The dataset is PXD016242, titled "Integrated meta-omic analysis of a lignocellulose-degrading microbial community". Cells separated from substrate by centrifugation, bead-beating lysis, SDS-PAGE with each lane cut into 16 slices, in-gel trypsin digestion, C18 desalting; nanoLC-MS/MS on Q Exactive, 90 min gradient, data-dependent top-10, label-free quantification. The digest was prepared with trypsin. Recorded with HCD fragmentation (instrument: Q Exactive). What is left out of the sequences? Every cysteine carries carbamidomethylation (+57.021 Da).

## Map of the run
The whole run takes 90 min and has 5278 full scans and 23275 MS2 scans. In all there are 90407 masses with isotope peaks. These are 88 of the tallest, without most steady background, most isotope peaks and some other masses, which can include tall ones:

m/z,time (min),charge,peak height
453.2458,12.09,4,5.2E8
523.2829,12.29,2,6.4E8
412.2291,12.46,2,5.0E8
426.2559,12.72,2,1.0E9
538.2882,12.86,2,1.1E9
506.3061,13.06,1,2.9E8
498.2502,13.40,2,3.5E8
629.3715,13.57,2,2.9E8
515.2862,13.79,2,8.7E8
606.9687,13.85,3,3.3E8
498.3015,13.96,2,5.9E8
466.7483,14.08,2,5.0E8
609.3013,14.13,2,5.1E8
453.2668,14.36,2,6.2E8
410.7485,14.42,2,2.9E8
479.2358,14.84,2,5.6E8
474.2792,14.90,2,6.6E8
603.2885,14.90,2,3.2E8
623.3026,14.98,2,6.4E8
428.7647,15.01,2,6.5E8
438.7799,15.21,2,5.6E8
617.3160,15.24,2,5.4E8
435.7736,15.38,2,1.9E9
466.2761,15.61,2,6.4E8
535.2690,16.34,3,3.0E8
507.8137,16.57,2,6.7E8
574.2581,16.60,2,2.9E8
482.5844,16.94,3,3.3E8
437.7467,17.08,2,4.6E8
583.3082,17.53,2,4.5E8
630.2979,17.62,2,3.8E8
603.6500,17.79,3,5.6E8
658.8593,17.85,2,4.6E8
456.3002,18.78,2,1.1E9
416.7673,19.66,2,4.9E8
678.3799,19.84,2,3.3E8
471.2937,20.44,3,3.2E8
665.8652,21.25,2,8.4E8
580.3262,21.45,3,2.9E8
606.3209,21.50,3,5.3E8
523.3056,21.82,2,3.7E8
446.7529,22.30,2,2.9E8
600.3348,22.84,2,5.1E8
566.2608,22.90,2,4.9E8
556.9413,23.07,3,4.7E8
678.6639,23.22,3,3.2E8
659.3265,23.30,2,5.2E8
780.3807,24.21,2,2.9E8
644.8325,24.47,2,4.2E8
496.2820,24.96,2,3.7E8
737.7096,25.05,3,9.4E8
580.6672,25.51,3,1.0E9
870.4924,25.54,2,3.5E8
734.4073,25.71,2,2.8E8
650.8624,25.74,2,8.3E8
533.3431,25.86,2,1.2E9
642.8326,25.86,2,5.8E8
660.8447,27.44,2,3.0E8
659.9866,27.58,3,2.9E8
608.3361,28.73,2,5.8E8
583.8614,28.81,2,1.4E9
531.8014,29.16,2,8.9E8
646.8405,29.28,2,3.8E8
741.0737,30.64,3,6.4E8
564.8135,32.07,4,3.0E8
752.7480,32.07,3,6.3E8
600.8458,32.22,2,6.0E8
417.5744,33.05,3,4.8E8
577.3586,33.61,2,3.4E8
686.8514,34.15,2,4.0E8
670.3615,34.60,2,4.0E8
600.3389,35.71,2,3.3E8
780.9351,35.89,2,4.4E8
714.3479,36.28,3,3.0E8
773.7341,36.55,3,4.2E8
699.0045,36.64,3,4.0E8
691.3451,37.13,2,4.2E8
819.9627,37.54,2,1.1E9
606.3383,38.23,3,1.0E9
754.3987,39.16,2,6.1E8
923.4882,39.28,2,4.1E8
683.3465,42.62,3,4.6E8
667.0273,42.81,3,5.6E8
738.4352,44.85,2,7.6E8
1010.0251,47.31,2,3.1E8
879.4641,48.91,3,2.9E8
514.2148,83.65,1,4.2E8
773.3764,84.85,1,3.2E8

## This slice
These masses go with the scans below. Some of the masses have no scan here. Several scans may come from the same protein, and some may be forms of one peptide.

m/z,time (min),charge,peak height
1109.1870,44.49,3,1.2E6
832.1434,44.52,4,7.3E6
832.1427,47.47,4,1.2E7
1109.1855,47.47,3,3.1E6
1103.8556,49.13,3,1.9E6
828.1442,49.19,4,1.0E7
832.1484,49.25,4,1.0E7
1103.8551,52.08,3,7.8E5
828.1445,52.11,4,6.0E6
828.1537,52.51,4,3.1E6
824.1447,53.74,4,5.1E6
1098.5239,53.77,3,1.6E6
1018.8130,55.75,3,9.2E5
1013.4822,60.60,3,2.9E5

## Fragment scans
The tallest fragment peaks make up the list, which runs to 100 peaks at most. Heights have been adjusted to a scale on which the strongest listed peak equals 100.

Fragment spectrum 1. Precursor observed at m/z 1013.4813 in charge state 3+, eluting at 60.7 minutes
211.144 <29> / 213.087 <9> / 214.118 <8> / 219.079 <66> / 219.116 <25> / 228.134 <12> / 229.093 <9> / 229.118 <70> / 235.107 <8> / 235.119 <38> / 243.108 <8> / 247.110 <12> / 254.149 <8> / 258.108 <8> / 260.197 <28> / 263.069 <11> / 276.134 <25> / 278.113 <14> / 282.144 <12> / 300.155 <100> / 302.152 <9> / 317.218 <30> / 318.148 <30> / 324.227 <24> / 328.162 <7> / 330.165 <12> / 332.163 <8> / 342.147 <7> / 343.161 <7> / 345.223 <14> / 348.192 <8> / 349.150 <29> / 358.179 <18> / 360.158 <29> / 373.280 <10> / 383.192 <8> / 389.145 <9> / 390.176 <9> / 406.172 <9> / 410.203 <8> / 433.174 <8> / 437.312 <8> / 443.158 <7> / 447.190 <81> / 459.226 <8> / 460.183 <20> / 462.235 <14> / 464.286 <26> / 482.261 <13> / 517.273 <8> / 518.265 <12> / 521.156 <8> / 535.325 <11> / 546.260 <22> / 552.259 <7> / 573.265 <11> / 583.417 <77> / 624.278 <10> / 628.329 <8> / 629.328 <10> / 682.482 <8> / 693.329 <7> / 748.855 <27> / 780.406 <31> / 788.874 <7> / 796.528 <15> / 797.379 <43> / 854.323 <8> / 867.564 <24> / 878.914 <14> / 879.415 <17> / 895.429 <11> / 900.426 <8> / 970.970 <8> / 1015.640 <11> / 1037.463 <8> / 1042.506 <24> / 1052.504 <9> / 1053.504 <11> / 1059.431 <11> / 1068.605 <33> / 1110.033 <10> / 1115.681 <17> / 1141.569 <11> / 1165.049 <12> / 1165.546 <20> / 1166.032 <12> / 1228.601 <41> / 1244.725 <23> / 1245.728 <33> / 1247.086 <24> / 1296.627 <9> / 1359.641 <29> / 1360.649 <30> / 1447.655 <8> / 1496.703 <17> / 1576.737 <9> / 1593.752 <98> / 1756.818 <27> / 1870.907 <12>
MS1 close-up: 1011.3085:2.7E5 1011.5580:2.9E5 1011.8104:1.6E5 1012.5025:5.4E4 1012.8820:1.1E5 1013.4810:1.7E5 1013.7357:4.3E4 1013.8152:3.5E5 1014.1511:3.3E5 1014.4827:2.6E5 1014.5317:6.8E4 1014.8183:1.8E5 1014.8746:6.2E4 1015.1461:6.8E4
Assigned peaks: y2 = 260.20; y3 = 317.22; y4 = 464.29; y5 = 535.33; y7 = 780.41; y8 = 895.43; y9 = 1042.51; y10 = 1141.57; y11 = 1228.60; y12 = 1359.64; y13 = 1496.70; y13²⁺ = 748.86; y14 = 1593.75; y14²⁺ = 797.38; y15 = 1756.82; y15²⁺ = 878.91; y17²⁺ = 970.97; y18²⁺ = 1052.50; y21²⁺ = 1247.09; y22²⁺ = 1296.63; b2 = 229.12; b3 = 300.16; b4 = 447.19; b5 = 546.26; b6 = 693.33; y14-NH3 = 1576.74; y20-NH3²⁺ = 1165.05; b3-H2O = 282.14; b4-CH4SO = 383.19; b5-CH4SO = 482.26; b6-CH4SO = 629.33; a5 = 518.27; AM[Oxidation] internal = 219.08; M[Oxidation]V-CO internal = 219.12; YA internal = 235.11; PH internal = 235.12; QN internal = 243.11; M[Oxidation]V internal = 247.11; FQ internal = 276.13; NY internal = 278.11; AM[Oxidation]V internal = 318.15; IAM[Oxidation] internal = 332.16; YAL internal = 348.19; NYA internal = 349.15; FQN internal = 390.18; QNY internal = 406.17; NYAL internal = 462.24; PHMSV internal = 552.26; y15²⁺ iso1 = 879.42; y20-NH3²⁺ iso1 = 1165.55; y12 iso1 = 1360.65
Likeliest peptide: DIAM[Oxidation]VFQNYALYPHMSVFDNMAFGLK (prob. 0.99)

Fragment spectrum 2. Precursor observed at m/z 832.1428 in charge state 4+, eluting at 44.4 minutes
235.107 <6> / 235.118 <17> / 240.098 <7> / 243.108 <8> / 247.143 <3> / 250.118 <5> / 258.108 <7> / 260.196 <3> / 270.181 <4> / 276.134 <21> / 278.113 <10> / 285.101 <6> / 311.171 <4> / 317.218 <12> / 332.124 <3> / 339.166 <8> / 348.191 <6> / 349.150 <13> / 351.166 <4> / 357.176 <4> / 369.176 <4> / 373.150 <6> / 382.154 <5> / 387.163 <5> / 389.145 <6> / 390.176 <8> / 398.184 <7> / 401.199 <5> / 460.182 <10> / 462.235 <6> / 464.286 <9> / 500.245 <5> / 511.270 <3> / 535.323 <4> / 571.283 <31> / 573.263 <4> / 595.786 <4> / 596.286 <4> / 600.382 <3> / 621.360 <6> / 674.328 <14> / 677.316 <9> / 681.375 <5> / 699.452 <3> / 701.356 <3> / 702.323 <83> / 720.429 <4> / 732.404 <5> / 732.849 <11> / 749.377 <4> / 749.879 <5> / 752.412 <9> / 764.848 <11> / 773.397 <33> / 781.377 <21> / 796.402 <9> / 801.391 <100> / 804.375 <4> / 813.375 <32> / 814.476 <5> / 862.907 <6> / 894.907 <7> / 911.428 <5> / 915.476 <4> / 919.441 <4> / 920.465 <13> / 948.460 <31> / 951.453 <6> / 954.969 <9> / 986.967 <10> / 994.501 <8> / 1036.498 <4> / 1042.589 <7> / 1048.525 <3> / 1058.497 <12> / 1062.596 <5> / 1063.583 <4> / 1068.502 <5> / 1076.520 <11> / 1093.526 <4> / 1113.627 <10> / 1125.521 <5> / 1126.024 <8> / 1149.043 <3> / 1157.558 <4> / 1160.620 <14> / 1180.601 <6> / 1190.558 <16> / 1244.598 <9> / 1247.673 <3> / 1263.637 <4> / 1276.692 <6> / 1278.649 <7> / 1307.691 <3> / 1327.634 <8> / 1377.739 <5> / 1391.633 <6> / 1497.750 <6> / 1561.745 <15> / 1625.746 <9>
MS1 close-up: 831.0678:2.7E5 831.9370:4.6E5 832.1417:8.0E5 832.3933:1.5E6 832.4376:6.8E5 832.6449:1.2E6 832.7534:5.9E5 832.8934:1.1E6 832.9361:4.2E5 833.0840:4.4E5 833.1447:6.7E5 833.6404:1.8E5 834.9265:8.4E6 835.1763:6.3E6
Relative to scan 1, the neutral mass is about 287.12 Da heavier. Recurring here: that scan's y2, y3, y4 and y5.
Assigned peaks: y2 = 260.20; y3 = 317.22; y4 = 464.29; y5 = 535.32; y7 = 796.40; y8 = 911.43; y9 = 1058.50; y10 = 1157.56; y11 = 1244.60; y12 = 1391.63; y13²⁺ = 764.85; y14 = 1625.75; y14²⁺ = 813.38; y15²⁺ = 894.91; y16²⁺ = 951.45; y17²⁺ = 986.97; y18²⁺ = 1068.50; y19²⁺ = 1125.52; b3 = 387.16; b4 = 500.25; b5 = 571.28; b6 = 702.32; b7 = 801.39; b7²⁺ = 401.20; b8 = 948.46; b9 = 1076.52; b10 = 1190.56; b10²⁺ = 595.79; b11²⁺ = 677.32; y7-CH4SO = 732.40; y9-CH4SO = 994.50; y11-CH4SO = 1180.60; y12-CH4SO = 1327.63; y13-CH4SO²⁺ = 732.85; y14-CH4SO = 1561.75; y14-CH4SO²⁺ = 781.38; y14-H2O²⁺ = 804.38; y15-CH4SO²⁺ = 862.91; y17-CH4SO²⁺ = 954.97; y18-CH4SO²⁺ = 1036.50; y19-CH4SO²⁺ = 1093.53; b19-NH3²⁺ = 1126.02; a6 = 674.33; a7 = 773.40; a8 = 920.47; a9 = 1048.53; YA internal = 235.11; PH internal = 235.12; QN internal = 243.11; VF internal = 247.14; NY-CO internal = 250.12; FQ internal = 276.13; NY internal = 278.11; HM[Oxidation] internal = 285.10; YAL internal = 348.19; NYA internal = 349.15; PHM[Oxidation] internal = 382.15; FQN internal = 390.18; YPH internal = 398.18; NYAL internal = 462.24; LYPH internal = 511.27; b10²⁺ iso1 = 596.29
Likeliest peptide: DRDIAMVFQNYALYPHM[Oxidation]SVFDNM[Oxidation]AFGLK (prob. 0.99)

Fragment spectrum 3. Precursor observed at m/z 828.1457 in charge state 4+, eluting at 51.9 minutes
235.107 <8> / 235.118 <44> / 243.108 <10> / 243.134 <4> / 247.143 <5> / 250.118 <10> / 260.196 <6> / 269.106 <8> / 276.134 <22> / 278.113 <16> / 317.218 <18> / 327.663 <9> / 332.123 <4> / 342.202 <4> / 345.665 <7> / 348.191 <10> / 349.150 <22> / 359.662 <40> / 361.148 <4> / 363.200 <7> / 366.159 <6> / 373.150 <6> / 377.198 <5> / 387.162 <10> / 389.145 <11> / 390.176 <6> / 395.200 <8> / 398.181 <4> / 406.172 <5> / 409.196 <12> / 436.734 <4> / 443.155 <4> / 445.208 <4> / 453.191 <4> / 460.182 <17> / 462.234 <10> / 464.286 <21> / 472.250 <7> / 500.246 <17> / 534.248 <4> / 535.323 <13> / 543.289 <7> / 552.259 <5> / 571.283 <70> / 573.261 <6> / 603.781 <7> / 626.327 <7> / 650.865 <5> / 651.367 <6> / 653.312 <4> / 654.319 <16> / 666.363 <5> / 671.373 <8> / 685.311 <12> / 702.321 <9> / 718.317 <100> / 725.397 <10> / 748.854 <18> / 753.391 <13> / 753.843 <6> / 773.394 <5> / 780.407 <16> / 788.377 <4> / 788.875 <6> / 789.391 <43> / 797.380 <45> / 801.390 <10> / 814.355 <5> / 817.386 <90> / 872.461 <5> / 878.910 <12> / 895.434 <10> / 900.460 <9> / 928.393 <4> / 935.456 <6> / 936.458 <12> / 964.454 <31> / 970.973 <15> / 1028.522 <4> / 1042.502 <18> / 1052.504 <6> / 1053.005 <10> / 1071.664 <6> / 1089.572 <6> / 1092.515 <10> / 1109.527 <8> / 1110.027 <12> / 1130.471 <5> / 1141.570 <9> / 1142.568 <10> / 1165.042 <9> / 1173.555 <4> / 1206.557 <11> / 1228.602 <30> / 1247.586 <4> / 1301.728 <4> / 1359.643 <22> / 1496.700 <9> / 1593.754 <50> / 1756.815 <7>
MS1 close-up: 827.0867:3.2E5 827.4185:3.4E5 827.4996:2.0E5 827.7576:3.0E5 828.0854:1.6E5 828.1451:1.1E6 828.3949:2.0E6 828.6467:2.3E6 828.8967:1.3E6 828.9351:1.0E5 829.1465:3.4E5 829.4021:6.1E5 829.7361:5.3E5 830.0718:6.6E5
Relative to scan 2, this peptide measures about 15.99 Da lighter. Recurring here: scan 2's b3, b4, b5, y2, y3, y4 and y5. Shifted by that mass: that scan's y7 to 780.41, y8 to 895.43, y9 to 1042.50, y10 to 1141.57, y11 to 1228.60.
Assigned peaks: y2 = 260.20; y3 = 317.22; y4 = 464.29; y5 = 535.32; y6 = 666.36; y7 = 780.41; y8 = 895.43; y9 = 1042.50; y10 = 1141.57; y11 = 1228.60; y12 = 1359.64; y13 = 1496.70; y13²⁺ = 748.85; y14 = 1593.75; y14²⁺ = 797.38; y15 = 1756.82; y15²⁺ = 878.91; y16²⁺ = 935.46; y17²⁺ = 970.97; y18²⁺ = 1052.50; y19²⁺ = 1109.53; y20²⁺ = 1173.56; b3 = 387.16; b4 = 500.25; b5 = 571.28; b6 = 718.32; b6²⁺ = 359.66; b7 = 817.39; b7²⁺ = 409.20; b8 = 964.45; b9 = 1092.52; b10 = 1206.56; b10²⁺ = 603.78; b11²⁺ = 685.31; y14-H2O²⁺ = 788.38; y20-NH3²⁺ = 1165.04; b6-CH4SO = 654.32; b7-CH4SO = 753.39; b8-CH4SO = 900.46; a4 = 472.25; a5 = 543.29; a7 = 789.39; a8 = 936.46; YA internal = 235.11; PH internal = 235.12; QN internal = 243.11; VF internal = 247.14; NY-CO internal = 250.12; HM internal = 269.11; FQ internal = 276.13; NY internal = 278.11; YAL internal = 348.19; NYA internal = 349.15; PHM internal = 366.16; FQN internal = 390.18; YPH internal = 398.18; QNY internal = 406.17; PHMS internal = 453.19; NYAL internal = 462.23; PHMSV internal = 552.26; y14-H2O²⁺ iso1 = 788.88; y18²⁺ iso1 = 1053.01; y19²⁺ iso1 = 1110.03; y10 iso1 = 1142.57
Likeliest peptide: DRDIAM[Oxidation]VFQNYALYPHMSVFDNMAFGLK (prob. 0.99)

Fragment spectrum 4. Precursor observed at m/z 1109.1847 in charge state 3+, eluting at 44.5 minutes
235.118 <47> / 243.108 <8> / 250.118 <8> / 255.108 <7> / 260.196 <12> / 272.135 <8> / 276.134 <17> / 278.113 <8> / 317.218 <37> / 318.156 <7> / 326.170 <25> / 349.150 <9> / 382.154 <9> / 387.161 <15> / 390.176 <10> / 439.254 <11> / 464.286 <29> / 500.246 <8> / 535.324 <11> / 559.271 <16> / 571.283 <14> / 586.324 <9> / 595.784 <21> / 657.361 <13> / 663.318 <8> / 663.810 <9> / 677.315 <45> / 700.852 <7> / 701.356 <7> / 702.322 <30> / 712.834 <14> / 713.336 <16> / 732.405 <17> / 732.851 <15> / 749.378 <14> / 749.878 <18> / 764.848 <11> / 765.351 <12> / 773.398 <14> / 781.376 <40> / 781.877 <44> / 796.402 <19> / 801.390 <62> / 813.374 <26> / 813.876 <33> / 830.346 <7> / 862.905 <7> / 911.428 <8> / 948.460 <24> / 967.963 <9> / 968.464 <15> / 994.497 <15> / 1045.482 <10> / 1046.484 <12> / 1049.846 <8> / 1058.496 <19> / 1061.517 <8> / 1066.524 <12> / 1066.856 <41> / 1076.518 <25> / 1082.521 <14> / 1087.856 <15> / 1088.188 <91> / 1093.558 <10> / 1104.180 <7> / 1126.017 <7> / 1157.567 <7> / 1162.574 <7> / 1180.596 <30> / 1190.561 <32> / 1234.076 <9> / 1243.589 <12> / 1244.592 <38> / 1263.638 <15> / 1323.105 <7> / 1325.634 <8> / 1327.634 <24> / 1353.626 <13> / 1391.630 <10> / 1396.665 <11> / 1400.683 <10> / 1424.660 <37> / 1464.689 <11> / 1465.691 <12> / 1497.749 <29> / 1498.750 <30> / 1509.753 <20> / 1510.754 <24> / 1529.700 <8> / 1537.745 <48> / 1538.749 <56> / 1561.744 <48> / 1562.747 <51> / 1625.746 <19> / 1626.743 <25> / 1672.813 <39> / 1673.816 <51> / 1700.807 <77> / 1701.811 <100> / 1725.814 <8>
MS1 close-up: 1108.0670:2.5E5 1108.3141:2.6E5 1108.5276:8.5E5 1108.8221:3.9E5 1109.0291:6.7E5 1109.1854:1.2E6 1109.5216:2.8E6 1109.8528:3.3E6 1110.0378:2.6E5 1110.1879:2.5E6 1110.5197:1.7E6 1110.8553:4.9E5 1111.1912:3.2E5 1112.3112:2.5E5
The same neutral mass as scan 2, at another charge and at about the same time. The peaks in common include that scan's y8, y9, y10, y11, y12, y13²⁺, y14 and y14²⁺.
Assigned peaks: y2 = 260.20; y3 = 317.22; y4 = 464.29; y5 = 535.32; y7 = 796.40; y8 = 911.43; y9 = 1058.50; y10 = 1157.57; y11 = 1244.59; y12 = 1391.63; y13²⁺ = 764.85; y14 = 1625.75; y14²⁺ = 813.37; b2 = 272.14; b3 = 387.16; b4 = 500.25; b5 = 571.28; b6 = 702.32; b7 = 801.39; b8 = 948.46; b9 = 1076.52; b10 = 1190.56; b10²⁺ = 595.78; b11 = 1353.63; b11²⁺ = 677.32; b12 = 1424.66; b12²⁺ = 712.83; b13 = 1537.75; b14 = 1700.81; b16²⁺ = 967.96; y7-CH4SO = 732.41; y9-CH4SO = 994.50; y11-CH4SO = 1180.60; y12-CH4SO = 1327.63; y13-CH4SO = 1464.69; y13-CH4SO²⁺ = 732.85; y14-CH4SO = 1561.74; y14-CH4SO²⁺ = 781.38; b2-NH3 = 255.11; b19-NH3²⁺ = 1126.02; a7 = 773.40; a11 = 1325.63; a12 = 1396.67; a13 = 1509.75; a14 = 1672.81; prec-CH4SO³⁺ = 1087.86; AFG internal = 276.13; NYA internal = 349.15; PHM[Oxidation] internal = 382.15; FQN internal = 390.18; b12²⁺ iso1 = 713.34; y13²⁺ iso1 = 765.35; y14-CH4SO²⁺ iso1 = 781.88; y14²⁺ iso1 = 813.88; b16²⁺ iso1 = 968.46; y13-CH4SO iso1 = 1465.69; b13 iso1 = 1538.75; y14-CH4SO iso1 = 1562.75; y14 iso1 = 1626.74; a14 iso1 = 1673.82; b14 iso1 = 1701.81
Likeliest peptide: DRDIAMVFQNYALYPHM[Oxidation]SVFDNM[Oxidation]AFGLK (prob. 0.99)
Probable second peptide in the scan: DPIIFAMANPTPEIM[Oxidation]PDEAK [z=2] - b3 = 326.17; b4 = 439.25; y5 = 559.27; b5 = 586.32; b6 = 657.36; y9 = 1045.48; y11 = 1243.59; b14 = 1510.75

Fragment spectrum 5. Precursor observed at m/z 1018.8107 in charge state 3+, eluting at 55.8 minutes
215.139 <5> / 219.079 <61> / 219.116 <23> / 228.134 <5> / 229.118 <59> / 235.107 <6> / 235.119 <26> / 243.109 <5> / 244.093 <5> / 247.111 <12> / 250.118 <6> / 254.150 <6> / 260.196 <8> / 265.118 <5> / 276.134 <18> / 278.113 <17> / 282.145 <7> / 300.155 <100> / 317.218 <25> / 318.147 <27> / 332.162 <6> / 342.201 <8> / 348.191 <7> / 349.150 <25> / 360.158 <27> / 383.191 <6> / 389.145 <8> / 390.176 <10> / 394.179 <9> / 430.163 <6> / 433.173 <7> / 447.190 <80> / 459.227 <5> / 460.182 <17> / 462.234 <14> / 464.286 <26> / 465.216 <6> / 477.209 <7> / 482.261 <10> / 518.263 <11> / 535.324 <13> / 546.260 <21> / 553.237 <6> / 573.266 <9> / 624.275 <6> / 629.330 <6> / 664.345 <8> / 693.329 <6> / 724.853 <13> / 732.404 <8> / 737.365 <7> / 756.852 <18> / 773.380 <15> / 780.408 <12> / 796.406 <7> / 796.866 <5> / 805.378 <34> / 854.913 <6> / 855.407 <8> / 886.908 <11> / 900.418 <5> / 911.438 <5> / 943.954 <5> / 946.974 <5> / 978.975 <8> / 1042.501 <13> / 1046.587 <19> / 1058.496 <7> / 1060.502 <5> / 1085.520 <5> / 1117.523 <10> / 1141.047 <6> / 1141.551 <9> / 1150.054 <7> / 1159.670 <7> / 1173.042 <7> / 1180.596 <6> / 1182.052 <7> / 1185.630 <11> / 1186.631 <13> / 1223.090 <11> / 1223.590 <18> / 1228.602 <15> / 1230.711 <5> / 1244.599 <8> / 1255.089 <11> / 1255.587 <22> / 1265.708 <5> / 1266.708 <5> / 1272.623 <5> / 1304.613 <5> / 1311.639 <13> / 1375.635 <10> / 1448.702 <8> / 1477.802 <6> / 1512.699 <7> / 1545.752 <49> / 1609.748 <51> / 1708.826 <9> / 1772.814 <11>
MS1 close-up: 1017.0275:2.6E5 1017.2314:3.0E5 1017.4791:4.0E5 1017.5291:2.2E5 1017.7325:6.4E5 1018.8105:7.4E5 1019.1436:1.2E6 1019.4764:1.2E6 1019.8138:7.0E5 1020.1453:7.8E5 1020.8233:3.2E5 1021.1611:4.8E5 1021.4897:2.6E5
Relative to scan 1, the neutral mass is about 15.99 Da heavier. The peaks in common include that scan's b6, y2, y3, y4, y5, y7, y9 and y11. Shifted by that mass, divided by the ion's charge: scan 1's y12 to 1375.64, y13 to 1512.70, y13²⁺ to 756.85, y14 to 1609.75, y14²⁺ to 805.38.
Assigned peaks: y2 = 260.20; y3 = 317.22; y4 = 464.29; y5 = 535.32; y7 = 780.41; y9 = 1042.50; y11 = 1228.60; y12 = 1375.64; y13 = 1512.70; y13²⁺ = 756.85; y14 = 1609.75; y14²⁺ = 805.38; y15 = 1772.81; y15²⁺ = 886.91; y17²⁺ = 978.98; y18²⁺ = 1060.50; y19²⁺ = 1117.52; y21²⁺ = 1255.09; y22²⁺ = 1304.61; b2 = 229.12; b3 = 300.16; b4 = 447.19; b5 = 546.26; b6 = 693.33; y12-CH4SO = 1311.64; y13-CH4SO = 1448.70; y13-CH4SO²⁺ = 724.85; y14-CH4SO = 1545.75; y14-CH4SO²⁺ = 773.38; y14-NH3²⁺ = 796.87; y15-CH4SO²⁺ = 854.91; y17-CH4SO²⁺ = 946.97; y19-CH4SO²⁺ = 1085.52; y20-NH3²⁺ = 1173.04; y21-CH4SO²⁺ = 1223.09; y22-CH4SO²⁺ = 1272.62; b3-H2O = 282.15; b4-CH4SO = 383.19; b5-CH4SO = 482.26; b6-CH4SO = 629.33; a5 = 518.26; AM[Oxidation] internal = 219.08; M[Oxidation]V-CO internal = 219.12; YA internal = 235.11; PH internal = 235.12; QN internal = 243.11; M[Oxidation]V internal = 247.11; NY-CO internal = 250.12; FQ internal = 276.13; NY internal = 278.11; AM[Oxidation]V internal = 318.15; IAM[Oxidation] internal = 332.16; YAL internal = 348.19; NYA internal = 349.15; FQN internal = 390.18; M[Oxidation]VF internal = 394.18; NYAL internal = 462.23; AM[Oxidation]VF internal = 465.22; QNYA internal = 477.21; FQNY internal = 553.24; y15-CH4SO²⁺ iso1 = 855.41; y21-CH4SO²⁺ iso1 = 1223.59; y21²⁺ iso1 = 1255.59
Likeliest peptide: DIAM[Oxidation]VFQNYALYPHM[Oxidation]SVFDNMAFGLK (prob. 0.90); else DIAM[Oxidation]VFQNYALYPHMSVFDNM[Oxidation]AFGLK (prob. 0.05)
Same sequence; the site is what is uncertain.

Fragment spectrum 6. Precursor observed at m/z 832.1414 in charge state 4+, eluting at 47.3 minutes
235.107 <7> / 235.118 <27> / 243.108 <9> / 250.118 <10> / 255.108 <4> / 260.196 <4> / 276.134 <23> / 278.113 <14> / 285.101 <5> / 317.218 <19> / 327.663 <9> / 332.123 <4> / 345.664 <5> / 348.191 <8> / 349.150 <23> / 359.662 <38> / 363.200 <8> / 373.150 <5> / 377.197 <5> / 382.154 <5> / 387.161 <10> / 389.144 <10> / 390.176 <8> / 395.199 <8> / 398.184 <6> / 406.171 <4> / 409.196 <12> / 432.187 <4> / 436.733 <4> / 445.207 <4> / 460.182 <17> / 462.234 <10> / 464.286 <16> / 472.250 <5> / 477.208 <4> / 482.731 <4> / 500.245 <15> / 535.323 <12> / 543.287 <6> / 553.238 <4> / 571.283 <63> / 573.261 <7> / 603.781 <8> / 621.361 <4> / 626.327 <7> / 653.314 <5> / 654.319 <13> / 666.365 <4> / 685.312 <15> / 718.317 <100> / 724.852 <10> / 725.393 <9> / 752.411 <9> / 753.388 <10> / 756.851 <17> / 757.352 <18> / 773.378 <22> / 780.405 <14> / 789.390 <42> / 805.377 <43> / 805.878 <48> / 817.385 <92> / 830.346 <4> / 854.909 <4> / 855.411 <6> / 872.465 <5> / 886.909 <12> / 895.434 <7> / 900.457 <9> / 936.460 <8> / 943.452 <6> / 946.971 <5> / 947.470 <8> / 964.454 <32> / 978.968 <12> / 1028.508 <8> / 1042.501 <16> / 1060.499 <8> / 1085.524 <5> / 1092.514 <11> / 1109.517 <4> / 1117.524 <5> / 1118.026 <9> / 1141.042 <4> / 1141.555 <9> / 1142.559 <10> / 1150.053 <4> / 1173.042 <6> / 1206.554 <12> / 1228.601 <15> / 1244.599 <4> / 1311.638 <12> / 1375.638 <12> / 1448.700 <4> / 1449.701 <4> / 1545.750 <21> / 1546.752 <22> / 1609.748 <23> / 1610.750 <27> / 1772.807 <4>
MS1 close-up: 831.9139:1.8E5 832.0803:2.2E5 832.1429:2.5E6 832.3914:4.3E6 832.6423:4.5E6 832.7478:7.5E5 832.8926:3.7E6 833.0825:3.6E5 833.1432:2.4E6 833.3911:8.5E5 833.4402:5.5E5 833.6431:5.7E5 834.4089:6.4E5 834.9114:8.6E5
Same neutral mass as scan 4, in a different charge state, but 3 min later. A modification may sit on another residue here, which would move the fragments between the two sites. Recurring here: that scan's b3, b4, b5, y2, y3, y4 and y5.
Assigned peaks: y2 = 260.20; y3 = 317.22; y4 = 464.29; y5 = 535.32; y6 = 666.37; y7 = 780.41; y8 = 895.43; y9 = 1042.50; y11 = 1228.60; y12 = 1375.64; y13²⁺ = 756.85; y14 = 1609.75; y14²⁺ = 805.38; y15 = 1772.81; y15²⁺ = 886.91; y16²⁺ = 943.45; y17²⁺ = 978.97; y18²⁺ = 1060.50; y19²⁺ = 1117.52; b3 = 387.16; b4 = 500.25; b5 = 571.28; b6 = 718.32; b6²⁺ = 359.66; b7 = 817.39; b7²⁺ = 409.20; b8 = 964.45; b8²⁺ = 482.73; b9 = 1092.51; b10 = 1206.55; b10²⁺ = 603.78; b11²⁺ = 685.31; y12-CH4SO = 1311.64; y13-CH4SO = 1448.70; y13-CH4SO²⁺ = 724.85; y14-CH4SO = 1545.75; y14-CH4SO²⁺ = 773.38; y15-CH4SO²⁺ = 854.91; y17-CH4SO²⁺ = 946.97; y18-CH4SO²⁺ = 1028.51; y19-CH4SO²⁺ = 1085.52; y20-NH3²⁺ = 1173.04; b2-NH3 = 255.11; b6-CH4SO = 654.32; b7-CH4SO = 753.39; b8-CH4SO = 900.46; b10-CH4SO = 1142.56; a4 = 472.25; a5 = 543.29; a7 = 789.39; a8 = 936.46; YA internal = 235.11; PH internal = 235.12; QN internal = 243.11; NY-CO internal = 250.12; FQ internal = 276.13; NY internal = 278.11; HM[Oxidation] internal = 285.10; YAL internal = 348.19; NYA internal = 349.15; PHM[Oxidation] internal = 382.15; FQN internal = 390.18; YPH internal = 398.18; QNY internal = 406.17; NYAL internal = 462.23; QNYA internal = 477.21; FQNY internal = 553.24; y13²⁺ iso1 = 757.35; y14²⁺ iso1 = 805.88; y15-CH4SO²⁺ iso1 = 855.41; y17-CH4SO²⁺ iso1 = 947.47; y19²⁺ iso1 = 1118.03; y13-CH4SO iso1 = 1449.70; y14-CH4SO iso1 = 1546.75; y14 iso1 = 1610.75
Likeliest peptide: DRDIAM[Oxidation]VFQNYALYPHM[Oxidation]SVFDNMAFGLK (prob. 0.99)

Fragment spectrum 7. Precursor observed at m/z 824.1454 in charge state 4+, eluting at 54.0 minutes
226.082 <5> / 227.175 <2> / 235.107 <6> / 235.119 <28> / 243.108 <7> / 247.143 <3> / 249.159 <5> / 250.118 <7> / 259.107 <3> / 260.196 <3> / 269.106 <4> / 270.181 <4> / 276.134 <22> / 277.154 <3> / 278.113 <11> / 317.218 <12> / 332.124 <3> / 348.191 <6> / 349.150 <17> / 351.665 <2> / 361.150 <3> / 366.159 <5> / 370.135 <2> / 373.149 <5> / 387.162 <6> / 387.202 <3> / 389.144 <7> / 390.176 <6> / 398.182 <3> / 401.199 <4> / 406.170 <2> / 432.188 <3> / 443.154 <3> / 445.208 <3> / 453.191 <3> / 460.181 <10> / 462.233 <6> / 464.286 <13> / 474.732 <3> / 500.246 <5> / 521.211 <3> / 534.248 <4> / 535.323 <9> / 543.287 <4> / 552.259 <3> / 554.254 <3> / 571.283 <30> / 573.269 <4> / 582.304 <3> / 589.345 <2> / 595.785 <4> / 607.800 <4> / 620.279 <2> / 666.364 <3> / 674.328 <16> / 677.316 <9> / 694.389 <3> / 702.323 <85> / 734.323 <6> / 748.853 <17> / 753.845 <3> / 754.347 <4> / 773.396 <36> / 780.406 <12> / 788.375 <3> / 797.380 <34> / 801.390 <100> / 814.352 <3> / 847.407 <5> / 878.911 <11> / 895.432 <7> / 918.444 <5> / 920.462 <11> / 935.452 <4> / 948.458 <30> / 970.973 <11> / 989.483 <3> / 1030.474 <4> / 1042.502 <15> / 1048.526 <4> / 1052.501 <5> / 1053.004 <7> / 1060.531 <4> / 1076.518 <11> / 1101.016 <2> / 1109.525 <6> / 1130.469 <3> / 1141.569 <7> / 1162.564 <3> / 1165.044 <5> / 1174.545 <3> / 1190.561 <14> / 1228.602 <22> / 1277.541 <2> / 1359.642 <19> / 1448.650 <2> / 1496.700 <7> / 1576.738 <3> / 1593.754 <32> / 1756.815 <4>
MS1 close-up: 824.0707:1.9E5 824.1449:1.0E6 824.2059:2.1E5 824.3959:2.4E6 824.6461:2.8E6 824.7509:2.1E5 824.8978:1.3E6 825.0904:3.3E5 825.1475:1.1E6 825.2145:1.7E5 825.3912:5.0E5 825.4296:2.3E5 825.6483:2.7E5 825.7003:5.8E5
Relative to scan 3, the neutral mass is about 16.00 Da lighter. Recurring here: that scan's y14, y14²⁺, y15, y15²⁺, y16²⁺, y17²⁺, y18²⁺ and y19²⁺. Shifted by that mass, divided by the ion's charge: scan 3's b6 to 702.32, b6²⁺ to 351.67, b7 to 801.39, b7²⁺ to 401.20, b8 to 948.46.
Assigned peaks: y2 = 260.20; y3 = 317.22; y4 = 464.29; y5 = 535.32; y6 = 666.36; y7 = 780.41; y8 = 895.43; y9 = 1042.50; y10 = 1141.57; y11 = 1228.60; y12 = 1359.64; y13 = 1496.70; y13²⁺ = 748.85; y14 = 1593.75; y14²⁺ = 797.38; y15 = 1756.82; y15²⁺ = 878.91; y16²⁺ = 935.45; y17²⁺ = 970.97; y18²⁺ = 1052.50; y19²⁺ = 1109.53; b3 = 387.16; b4 = 500.25; b5 = 571.28; b6 = 702.32; b6²⁺ = 351.67; b7 = 801.39; b7²⁺ = 401.20; b8 = 948.46; b8²⁺ = 474.73; b9 = 1076.52; b10 = 1190.56; b10²⁺ = 595.79; b11²⁺ = 677.32; y14-NH3 = 1576.74; y14-H2O²⁺ = 788.38; y19-NH3²⁺ = 1101.02; y20-NH3²⁺ = 1165.04; b3-NH3 = 370.14; b5-NH3 = 554.25; a5 = 543.29; a6 = 674.33; a7 = 773.40; a8 = 920.46; a9 = 1048.53; a10 = 1162.56; YA internal = 235.11; PH internal = 235.12; QN internal = 243.11; VF internal = 247.14; LY-CO internal = 249.16; NY-CO internal = 250.12; HM internal = 269.11; FQ internal = 276.13; LY internal = 277.15; NY internal = 278.11; YAL internal = 348.19; NYA internal = 349.15; PHM internal = 366.16; FQN internal = 390.18; YPH internal = 398.18; QNY internal = 406.17; PHMS internal = 453.19; NYAL internal = 462.23; PHMSV internal = 552.26; y18²⁺ iso1 = 1053.00
Likeliest peptide: DRDIAMVFQNYALYPHMSVFDNMAFGLK (prob. 0.99)

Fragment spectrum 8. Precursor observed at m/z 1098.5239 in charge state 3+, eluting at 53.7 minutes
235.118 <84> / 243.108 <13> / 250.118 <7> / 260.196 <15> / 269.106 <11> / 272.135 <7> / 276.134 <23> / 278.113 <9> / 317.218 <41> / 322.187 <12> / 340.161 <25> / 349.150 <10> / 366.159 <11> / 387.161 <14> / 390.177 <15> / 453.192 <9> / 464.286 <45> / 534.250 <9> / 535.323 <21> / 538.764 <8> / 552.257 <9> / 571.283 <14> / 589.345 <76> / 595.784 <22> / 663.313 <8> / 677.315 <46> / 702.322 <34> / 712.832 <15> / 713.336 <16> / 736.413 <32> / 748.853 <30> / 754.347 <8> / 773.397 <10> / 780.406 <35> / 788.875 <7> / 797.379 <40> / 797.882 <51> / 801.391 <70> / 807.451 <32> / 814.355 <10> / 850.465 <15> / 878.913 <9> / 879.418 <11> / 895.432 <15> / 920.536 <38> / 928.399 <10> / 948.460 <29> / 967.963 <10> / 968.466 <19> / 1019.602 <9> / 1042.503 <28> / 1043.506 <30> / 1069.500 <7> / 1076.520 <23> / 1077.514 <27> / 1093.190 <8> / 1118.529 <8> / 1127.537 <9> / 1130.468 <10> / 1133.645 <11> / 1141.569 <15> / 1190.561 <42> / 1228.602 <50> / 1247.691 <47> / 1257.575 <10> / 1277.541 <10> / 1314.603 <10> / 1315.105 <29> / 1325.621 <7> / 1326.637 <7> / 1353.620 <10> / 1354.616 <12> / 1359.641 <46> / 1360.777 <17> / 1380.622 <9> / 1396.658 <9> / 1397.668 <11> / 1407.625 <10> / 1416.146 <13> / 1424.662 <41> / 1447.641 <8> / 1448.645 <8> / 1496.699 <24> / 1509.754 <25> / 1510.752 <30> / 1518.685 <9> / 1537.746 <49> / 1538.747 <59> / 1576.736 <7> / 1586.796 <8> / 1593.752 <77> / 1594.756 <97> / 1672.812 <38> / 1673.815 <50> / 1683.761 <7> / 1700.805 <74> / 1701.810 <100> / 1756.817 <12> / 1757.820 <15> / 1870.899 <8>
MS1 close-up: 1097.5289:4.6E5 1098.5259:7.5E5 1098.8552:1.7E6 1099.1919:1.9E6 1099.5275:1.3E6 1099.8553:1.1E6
The same neutral mass as scan 7, at another charge and at about the same time. Shared peaks include that scan's y11, y12, y13, y13²⁺, y14, y14²⁺, y15 and y15²⁺.
Assigned peaks: y2 = 260.20; y3 = 317.22; y4 = 464.29; y5 = 535.32; y7 = 780.41; y8 = 895.43; y9 = 1042.50; y10 = 1141.57; y11 = 1228.60; y12 = 1359.64; y13 = 1496.70; y13²⁺ = 748.85; y14 = 1593.75; y14²⁺ = 797.38; y15 = 1756.82; y15²⁺ = 878.91; y24²⁺ = 1397.67; b2 = 272.14; b3 = 387.16; b5 = 571.28; b6 = 702.32; b7 = 801.39; b8 = 948.46; b9 = 1076.52; b9²⁺ = 538.76; b10 = 1190.56; b10²⁺ = 595.78; b11 = 1353.62; b11²⁺ = 677.32; b12 = 1424.66; b12²⁺ = 712.83; b13 = 1537.75; b14 = 1700.81; b16²⁺ = 967.96; b21²⁺ = 1257.58; b22²⁺ = 1314.60; y14-NH3 = 1576.74; y18-H2O²⁺ = 1043.51; b12-NH3 = 1407.63; a7 = 773.40; a11 = 1325.62; a12 = 1396.66; a13 = 1509.75; a14 = 1672.81; PH internal = 235.12; QN internal = 243.11; NY-CO internal = 250.12; HM internal = 269.11; FQ internal = 276.13; NY internal = 278.11; NYA internal = 349.15; PHM internal = 366.16; FQN internal = 390.18; PHMS internal = 453.19; PHMSV internal = 552.26; b12²⁺ iso1 = 713.34; y14²⁺ iso1 = 797.88; y15²⁺ iso1 = 879.42; b16²⁺ iso1 = 968.47; b9 iso1 = 1077.51; b22²⁺ iso1 = 1315.11; b11 iso1 = 1354.62; a13 iso1 = 1510.75; b13 iso1 = 1538.75; y14 iso1 = 1594.76; a14 iso1 = 1673.82; b14 iso1 = 1701.81; y15 iso1 = 1757.82
Likeliest peptide: DRDIAMVFQNYALYPHMSVFDNMAFGLK (prob. 0.99)

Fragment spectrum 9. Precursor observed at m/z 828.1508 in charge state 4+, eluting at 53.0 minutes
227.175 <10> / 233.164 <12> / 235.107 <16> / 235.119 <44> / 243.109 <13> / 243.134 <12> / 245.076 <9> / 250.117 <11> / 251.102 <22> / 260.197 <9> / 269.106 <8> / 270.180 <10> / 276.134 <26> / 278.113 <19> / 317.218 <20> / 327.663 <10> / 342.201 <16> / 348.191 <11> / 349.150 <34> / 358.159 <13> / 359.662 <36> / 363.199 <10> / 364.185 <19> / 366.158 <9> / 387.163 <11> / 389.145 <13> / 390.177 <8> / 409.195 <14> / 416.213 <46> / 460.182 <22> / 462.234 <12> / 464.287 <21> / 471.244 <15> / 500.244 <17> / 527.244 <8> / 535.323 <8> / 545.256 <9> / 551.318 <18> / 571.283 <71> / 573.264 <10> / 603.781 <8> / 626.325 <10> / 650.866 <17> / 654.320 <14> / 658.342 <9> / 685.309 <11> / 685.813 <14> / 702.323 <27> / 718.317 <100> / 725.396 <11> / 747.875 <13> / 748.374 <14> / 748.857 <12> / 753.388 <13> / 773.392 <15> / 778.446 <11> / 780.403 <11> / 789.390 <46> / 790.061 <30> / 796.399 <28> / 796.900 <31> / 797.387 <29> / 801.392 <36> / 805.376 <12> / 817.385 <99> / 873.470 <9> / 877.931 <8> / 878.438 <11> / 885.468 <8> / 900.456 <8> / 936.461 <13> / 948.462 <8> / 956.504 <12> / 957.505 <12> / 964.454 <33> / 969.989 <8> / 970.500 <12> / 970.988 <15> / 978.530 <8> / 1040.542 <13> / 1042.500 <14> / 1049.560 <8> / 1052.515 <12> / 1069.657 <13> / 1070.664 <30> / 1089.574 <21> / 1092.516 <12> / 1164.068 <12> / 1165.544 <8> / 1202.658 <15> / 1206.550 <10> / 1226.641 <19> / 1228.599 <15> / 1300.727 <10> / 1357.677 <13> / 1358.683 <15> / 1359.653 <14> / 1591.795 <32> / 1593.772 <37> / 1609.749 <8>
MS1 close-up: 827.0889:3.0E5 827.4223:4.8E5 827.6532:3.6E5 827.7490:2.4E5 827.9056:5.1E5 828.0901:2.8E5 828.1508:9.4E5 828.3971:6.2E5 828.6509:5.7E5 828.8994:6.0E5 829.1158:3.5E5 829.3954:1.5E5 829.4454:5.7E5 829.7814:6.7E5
Same precursor as scan 3. Shared peaks include that scan's y7, y9, y11, y12, y13²⁺, y14, y14²⁺ and y18²⁺.
Assigned peaks: y2 = 260.20; y3 = 317.22; y4 = 464.29; y5 = 535.32; y7 = 780.40; y9 = 1042.50; y11 = 1228.60; y12 = 1359.65; y13²⁺ = 748.86; y14 = 1593.77; y14²⁺ = 797.39; y18²⁺ = 1052.52; b3 = 387.16; b4 = 500.24; b5 = 571.28; b6 = 718.32; b6²⁺ = 359.66; b7 = 817.39; b7²⁺ = 409.20; b8 = 964.45; b9 = 1092.52; b10 = 1206.55; b10²⁺ = 603.78; b11²⁺ = 685.31; b6-CH4SO = 654.32; b7-CH4SO = 753.39; b8-CH4SO = 900.46; a7 = 789.39; a8 = 936.46; AFG internal = 276.13; YAL internal = 348.19; NYA internal = 349.15; PHM internal = 366.16; FQN internal = 390.18; NYAL internal = 462.23; b11²⁺ iso1 = 685.81
Likeliest peptide: DRDIAM[Oxidation]VFQNYALYPHMSVFDNMAFGLK (prob. 0.90)

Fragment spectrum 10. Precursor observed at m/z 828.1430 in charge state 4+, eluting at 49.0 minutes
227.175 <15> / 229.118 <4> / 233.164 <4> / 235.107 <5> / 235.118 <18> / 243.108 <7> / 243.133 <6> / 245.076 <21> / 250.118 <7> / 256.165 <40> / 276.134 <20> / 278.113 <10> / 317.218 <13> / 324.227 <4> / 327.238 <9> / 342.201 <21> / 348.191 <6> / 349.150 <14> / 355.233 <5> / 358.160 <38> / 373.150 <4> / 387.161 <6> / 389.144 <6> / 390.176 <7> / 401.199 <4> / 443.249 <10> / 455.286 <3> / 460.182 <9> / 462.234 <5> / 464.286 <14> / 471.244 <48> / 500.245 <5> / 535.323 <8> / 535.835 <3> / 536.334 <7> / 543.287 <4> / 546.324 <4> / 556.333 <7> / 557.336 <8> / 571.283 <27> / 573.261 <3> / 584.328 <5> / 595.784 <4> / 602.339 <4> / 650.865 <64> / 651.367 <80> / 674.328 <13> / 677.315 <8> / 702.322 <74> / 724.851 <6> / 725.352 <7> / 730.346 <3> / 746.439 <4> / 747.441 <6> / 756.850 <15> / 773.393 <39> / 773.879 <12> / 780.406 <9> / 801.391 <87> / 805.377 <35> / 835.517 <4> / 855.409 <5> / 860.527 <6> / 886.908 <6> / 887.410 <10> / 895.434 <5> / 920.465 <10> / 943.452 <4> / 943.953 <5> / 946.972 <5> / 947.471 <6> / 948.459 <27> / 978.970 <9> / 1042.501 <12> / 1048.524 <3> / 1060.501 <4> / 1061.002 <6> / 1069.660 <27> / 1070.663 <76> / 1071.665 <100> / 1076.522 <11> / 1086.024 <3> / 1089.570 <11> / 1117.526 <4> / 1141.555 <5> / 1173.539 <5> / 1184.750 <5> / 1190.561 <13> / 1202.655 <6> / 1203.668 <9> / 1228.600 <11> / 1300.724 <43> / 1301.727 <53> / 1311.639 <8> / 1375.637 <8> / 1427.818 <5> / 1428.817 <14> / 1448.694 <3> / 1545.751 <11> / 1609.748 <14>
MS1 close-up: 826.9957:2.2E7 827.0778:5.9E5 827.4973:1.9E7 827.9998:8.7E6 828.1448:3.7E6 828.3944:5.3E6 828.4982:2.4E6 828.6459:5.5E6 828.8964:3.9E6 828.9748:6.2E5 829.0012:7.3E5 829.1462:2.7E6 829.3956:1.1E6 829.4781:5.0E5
Same precursor as scan 3, but 3 min earlier. A modification may sit on another residue here, which would move the fragments between the two sites. The peaks in common include that scan's b5, y3, y4, y5, y7, y8, y9 and y11.
Assigned peaks: y3 = 317.22; y4 = 464.29; y5 = 535.32; y7 = 780.41; y8 = 895.43; y9 = 1042.50; y11 = 1228.60; y12 = 1375.64; y13²⁺ = 756.85; y14 = 1609.75; y14²⁺ = 805.38; y15²⁺ = 886.91; y16²⁺ = 943.45; y17²⁺ = 978.97; y18²⁺ = 1060.50; y19²⁺ = 1117.53; b3 = 387.16; b4 = 500.25; b5 = 571.28; b6 = 702.32; b7 = 801.39; b7²⁺ = 401.20; b8 = 948.46; b9 = 1076.52; b10 = 1190.56; b10²⁺ = 595.78; b11²⁺ = 677.32; y12-CH4SO = 1311.64; y13-CH4SO = 1448.69; y13-CH4SO²⁺ = 724.85; y14-CH4SO = 1545.75; y17-CH4SO²⁺ = 946.97; b10-NH3 = 1173.54; a5 = 543.29; a6 = 674.33; a7 = 773.39; a8 = 920.47; a9 = 1048.52; AFG internal = 276.13; YAL internal = 348.19; NYA internal = 349.15; FQN internal = 390.18; NYAL internal = 462.23; y13-CH4SO²⁺ iso1 = 725.35; y15²⁺ iso1 = 887.41; y16²⁺ iso1 = 943.95; y17-CH4SO²⁺ iso1 = 947.47; y18²⁺ iso1 = 1061.00
Likeliest peptide: DRDIAMVFQNYALYPHM[Oxidation]SVFDNMAFGLK (prob. 0.99)
Probable second peptide in the scan: LIDEIPIITVAASVAK [z=2] - b2 = 227.18; b3 = 342.20; b4 = 471.24; y6 = 546.32; b5 = 584.33; y8 = 746.44; y11 = 1069.66

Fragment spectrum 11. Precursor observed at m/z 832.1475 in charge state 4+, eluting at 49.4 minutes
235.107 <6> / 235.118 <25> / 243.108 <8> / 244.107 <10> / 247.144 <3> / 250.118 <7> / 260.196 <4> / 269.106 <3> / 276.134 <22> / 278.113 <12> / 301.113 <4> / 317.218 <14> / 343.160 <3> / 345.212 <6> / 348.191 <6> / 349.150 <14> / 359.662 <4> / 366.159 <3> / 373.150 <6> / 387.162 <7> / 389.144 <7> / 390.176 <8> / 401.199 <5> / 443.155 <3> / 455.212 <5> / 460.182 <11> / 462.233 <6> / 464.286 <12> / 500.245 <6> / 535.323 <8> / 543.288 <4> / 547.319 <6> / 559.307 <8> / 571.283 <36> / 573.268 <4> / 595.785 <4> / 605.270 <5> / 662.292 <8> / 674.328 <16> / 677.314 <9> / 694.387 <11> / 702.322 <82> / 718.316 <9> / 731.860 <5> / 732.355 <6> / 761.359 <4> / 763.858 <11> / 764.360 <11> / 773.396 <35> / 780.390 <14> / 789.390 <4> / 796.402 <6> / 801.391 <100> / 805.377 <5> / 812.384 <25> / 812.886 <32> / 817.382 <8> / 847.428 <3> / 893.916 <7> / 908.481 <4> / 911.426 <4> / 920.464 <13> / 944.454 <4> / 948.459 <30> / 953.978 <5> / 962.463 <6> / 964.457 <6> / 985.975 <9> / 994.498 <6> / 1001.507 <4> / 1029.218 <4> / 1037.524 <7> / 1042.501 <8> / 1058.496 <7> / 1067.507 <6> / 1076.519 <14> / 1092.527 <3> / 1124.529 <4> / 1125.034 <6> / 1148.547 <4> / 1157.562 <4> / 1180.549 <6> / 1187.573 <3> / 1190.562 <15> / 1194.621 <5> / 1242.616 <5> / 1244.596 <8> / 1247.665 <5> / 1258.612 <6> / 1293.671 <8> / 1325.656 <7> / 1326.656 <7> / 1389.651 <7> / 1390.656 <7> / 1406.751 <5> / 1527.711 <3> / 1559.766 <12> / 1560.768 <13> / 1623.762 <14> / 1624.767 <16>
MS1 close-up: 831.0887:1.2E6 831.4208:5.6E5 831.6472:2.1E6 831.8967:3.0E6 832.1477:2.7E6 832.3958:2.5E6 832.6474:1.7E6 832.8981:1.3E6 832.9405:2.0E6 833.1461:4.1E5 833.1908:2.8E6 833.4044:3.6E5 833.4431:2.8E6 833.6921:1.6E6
The same precursor as scan 2, but 5 min later. Shared peaks include scan 2's y3, y4, y5, y7, y8, y9, y10 and y11.
Assigned peaks: y2 = 260.20; y3 = 317.22; y4 = 464.29; y5 = 535.32; y7 = 796.40; y8 = 911.43; y9 = 1058.50; y10 = 1157.56; y11 = 1244.60; y26²⁺ = 1527.71; y26⁴⁺ = 764.36; b3 = 387.16; b4 = 500.25; b5 = 571.28; b6 = 702.32; b7 = 801.39; b7²⁺ = 401.20; b8 = 948.46; b9 = 1076.52; b10 = 1190.56; b10²⁺ = 595.79; b11²⁺ = 677.31; y8-CH4SO = 847.43; y9-CH4SO = 994.50; y20-H2O²⁺ = 1180.55; a5 = 543.29; a6 = 674.33; a7 = 773.40; a8 = 920.46; AFG internal = 276.13; YAL internal = 348.19; NYA internal = 349.15; FQN internal = 390.18; NYAL internal = 462.23
Likeliest peptide: DRDIAMVFQNYALYPHM[Oxidation]SVFDNM[Oxidation]AFGLK (prob. 0.90)

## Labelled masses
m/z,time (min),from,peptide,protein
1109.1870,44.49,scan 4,DRDIAMVFQNYALYPHM[Oxidation]SVFDNM[Oxidation]AFGLK,ABC transporter related protein (A3DGK4)
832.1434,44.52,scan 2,DRDIAMVFQNYALYPHM[Oxidation]SVFDNM[Oxidation]AFGLK,ABC transporter related protein (A3DGK4)
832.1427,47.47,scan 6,DRDIAM[Oxidation]VFQNYALYPHM[Oxidation]SVFDNMAFGLK,ABC transporter related protein (A3DGK4)
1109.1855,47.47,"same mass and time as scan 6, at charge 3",DRDIAM[Oxidation]VFQNYALYPHM[Oxidation]SVFDNMAFGLK,ABC transporter related protein (A3DGK4)
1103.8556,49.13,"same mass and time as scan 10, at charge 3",DRDIAMVFQNYALYPHM[Oxidation]SVFDNMAFGLK,ABC transporter related protein (A3DGK4)
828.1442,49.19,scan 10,DRDIAMVFQNYALYPHM[Oxidation]SVFDNMAFGLK,ABC transporter related protein (A3DGK4)
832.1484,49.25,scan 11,DRDIAMVFQNYALYPHM[Oxidation]SVFDNM[Oxidation]AFGLK,ABC transporter related protein (A3DGK4)
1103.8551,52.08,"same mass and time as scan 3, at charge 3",DRDIAM[Oxidation]VFQNYALYPHMSVFDNMAFGLK,ABC transporter related protein (A3DGK4)
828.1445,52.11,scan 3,DRDIAM[Oxidation]VFQNYALYPHMSVFDNMAFGLK,ABC transporter related protein (A3DGK4)
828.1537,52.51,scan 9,DRDIAM[Oxidation]VFQNYALYPHMSVFDNMAFGLK,ABC transporter related protein (A3DGK4)
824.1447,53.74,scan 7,DRDIAMVFQNYALYPHMSVFDNMAFGLK,ABC transporter related protein (A3DGK4)
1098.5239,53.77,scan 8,DRDIAMVFQNYALYPHMSVFDNMAFGLK,ABC transporter related protein (A3DGK4)
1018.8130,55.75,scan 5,DIAM[Oxidation]VFQNYALYPHM[Oxidation]SVFDNMAFGLK (site uncertain),ABC transporter related protein (A3DGK4)
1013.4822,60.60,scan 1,DIAM[Oxidation]VFQNYALYPHMSVFDNMAFGLK,ABC transporter related protein (A3DGK4)

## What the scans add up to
- Scans 1, 2, 3, 4, 5, 6, 7, 8, 9, 10 and 11: 2 peptides of ABC transporter related protein (Cthe_1862, A3DGK4, Acetivibrio thermocellus). These scans cover residues 75-102 of its 370 residues.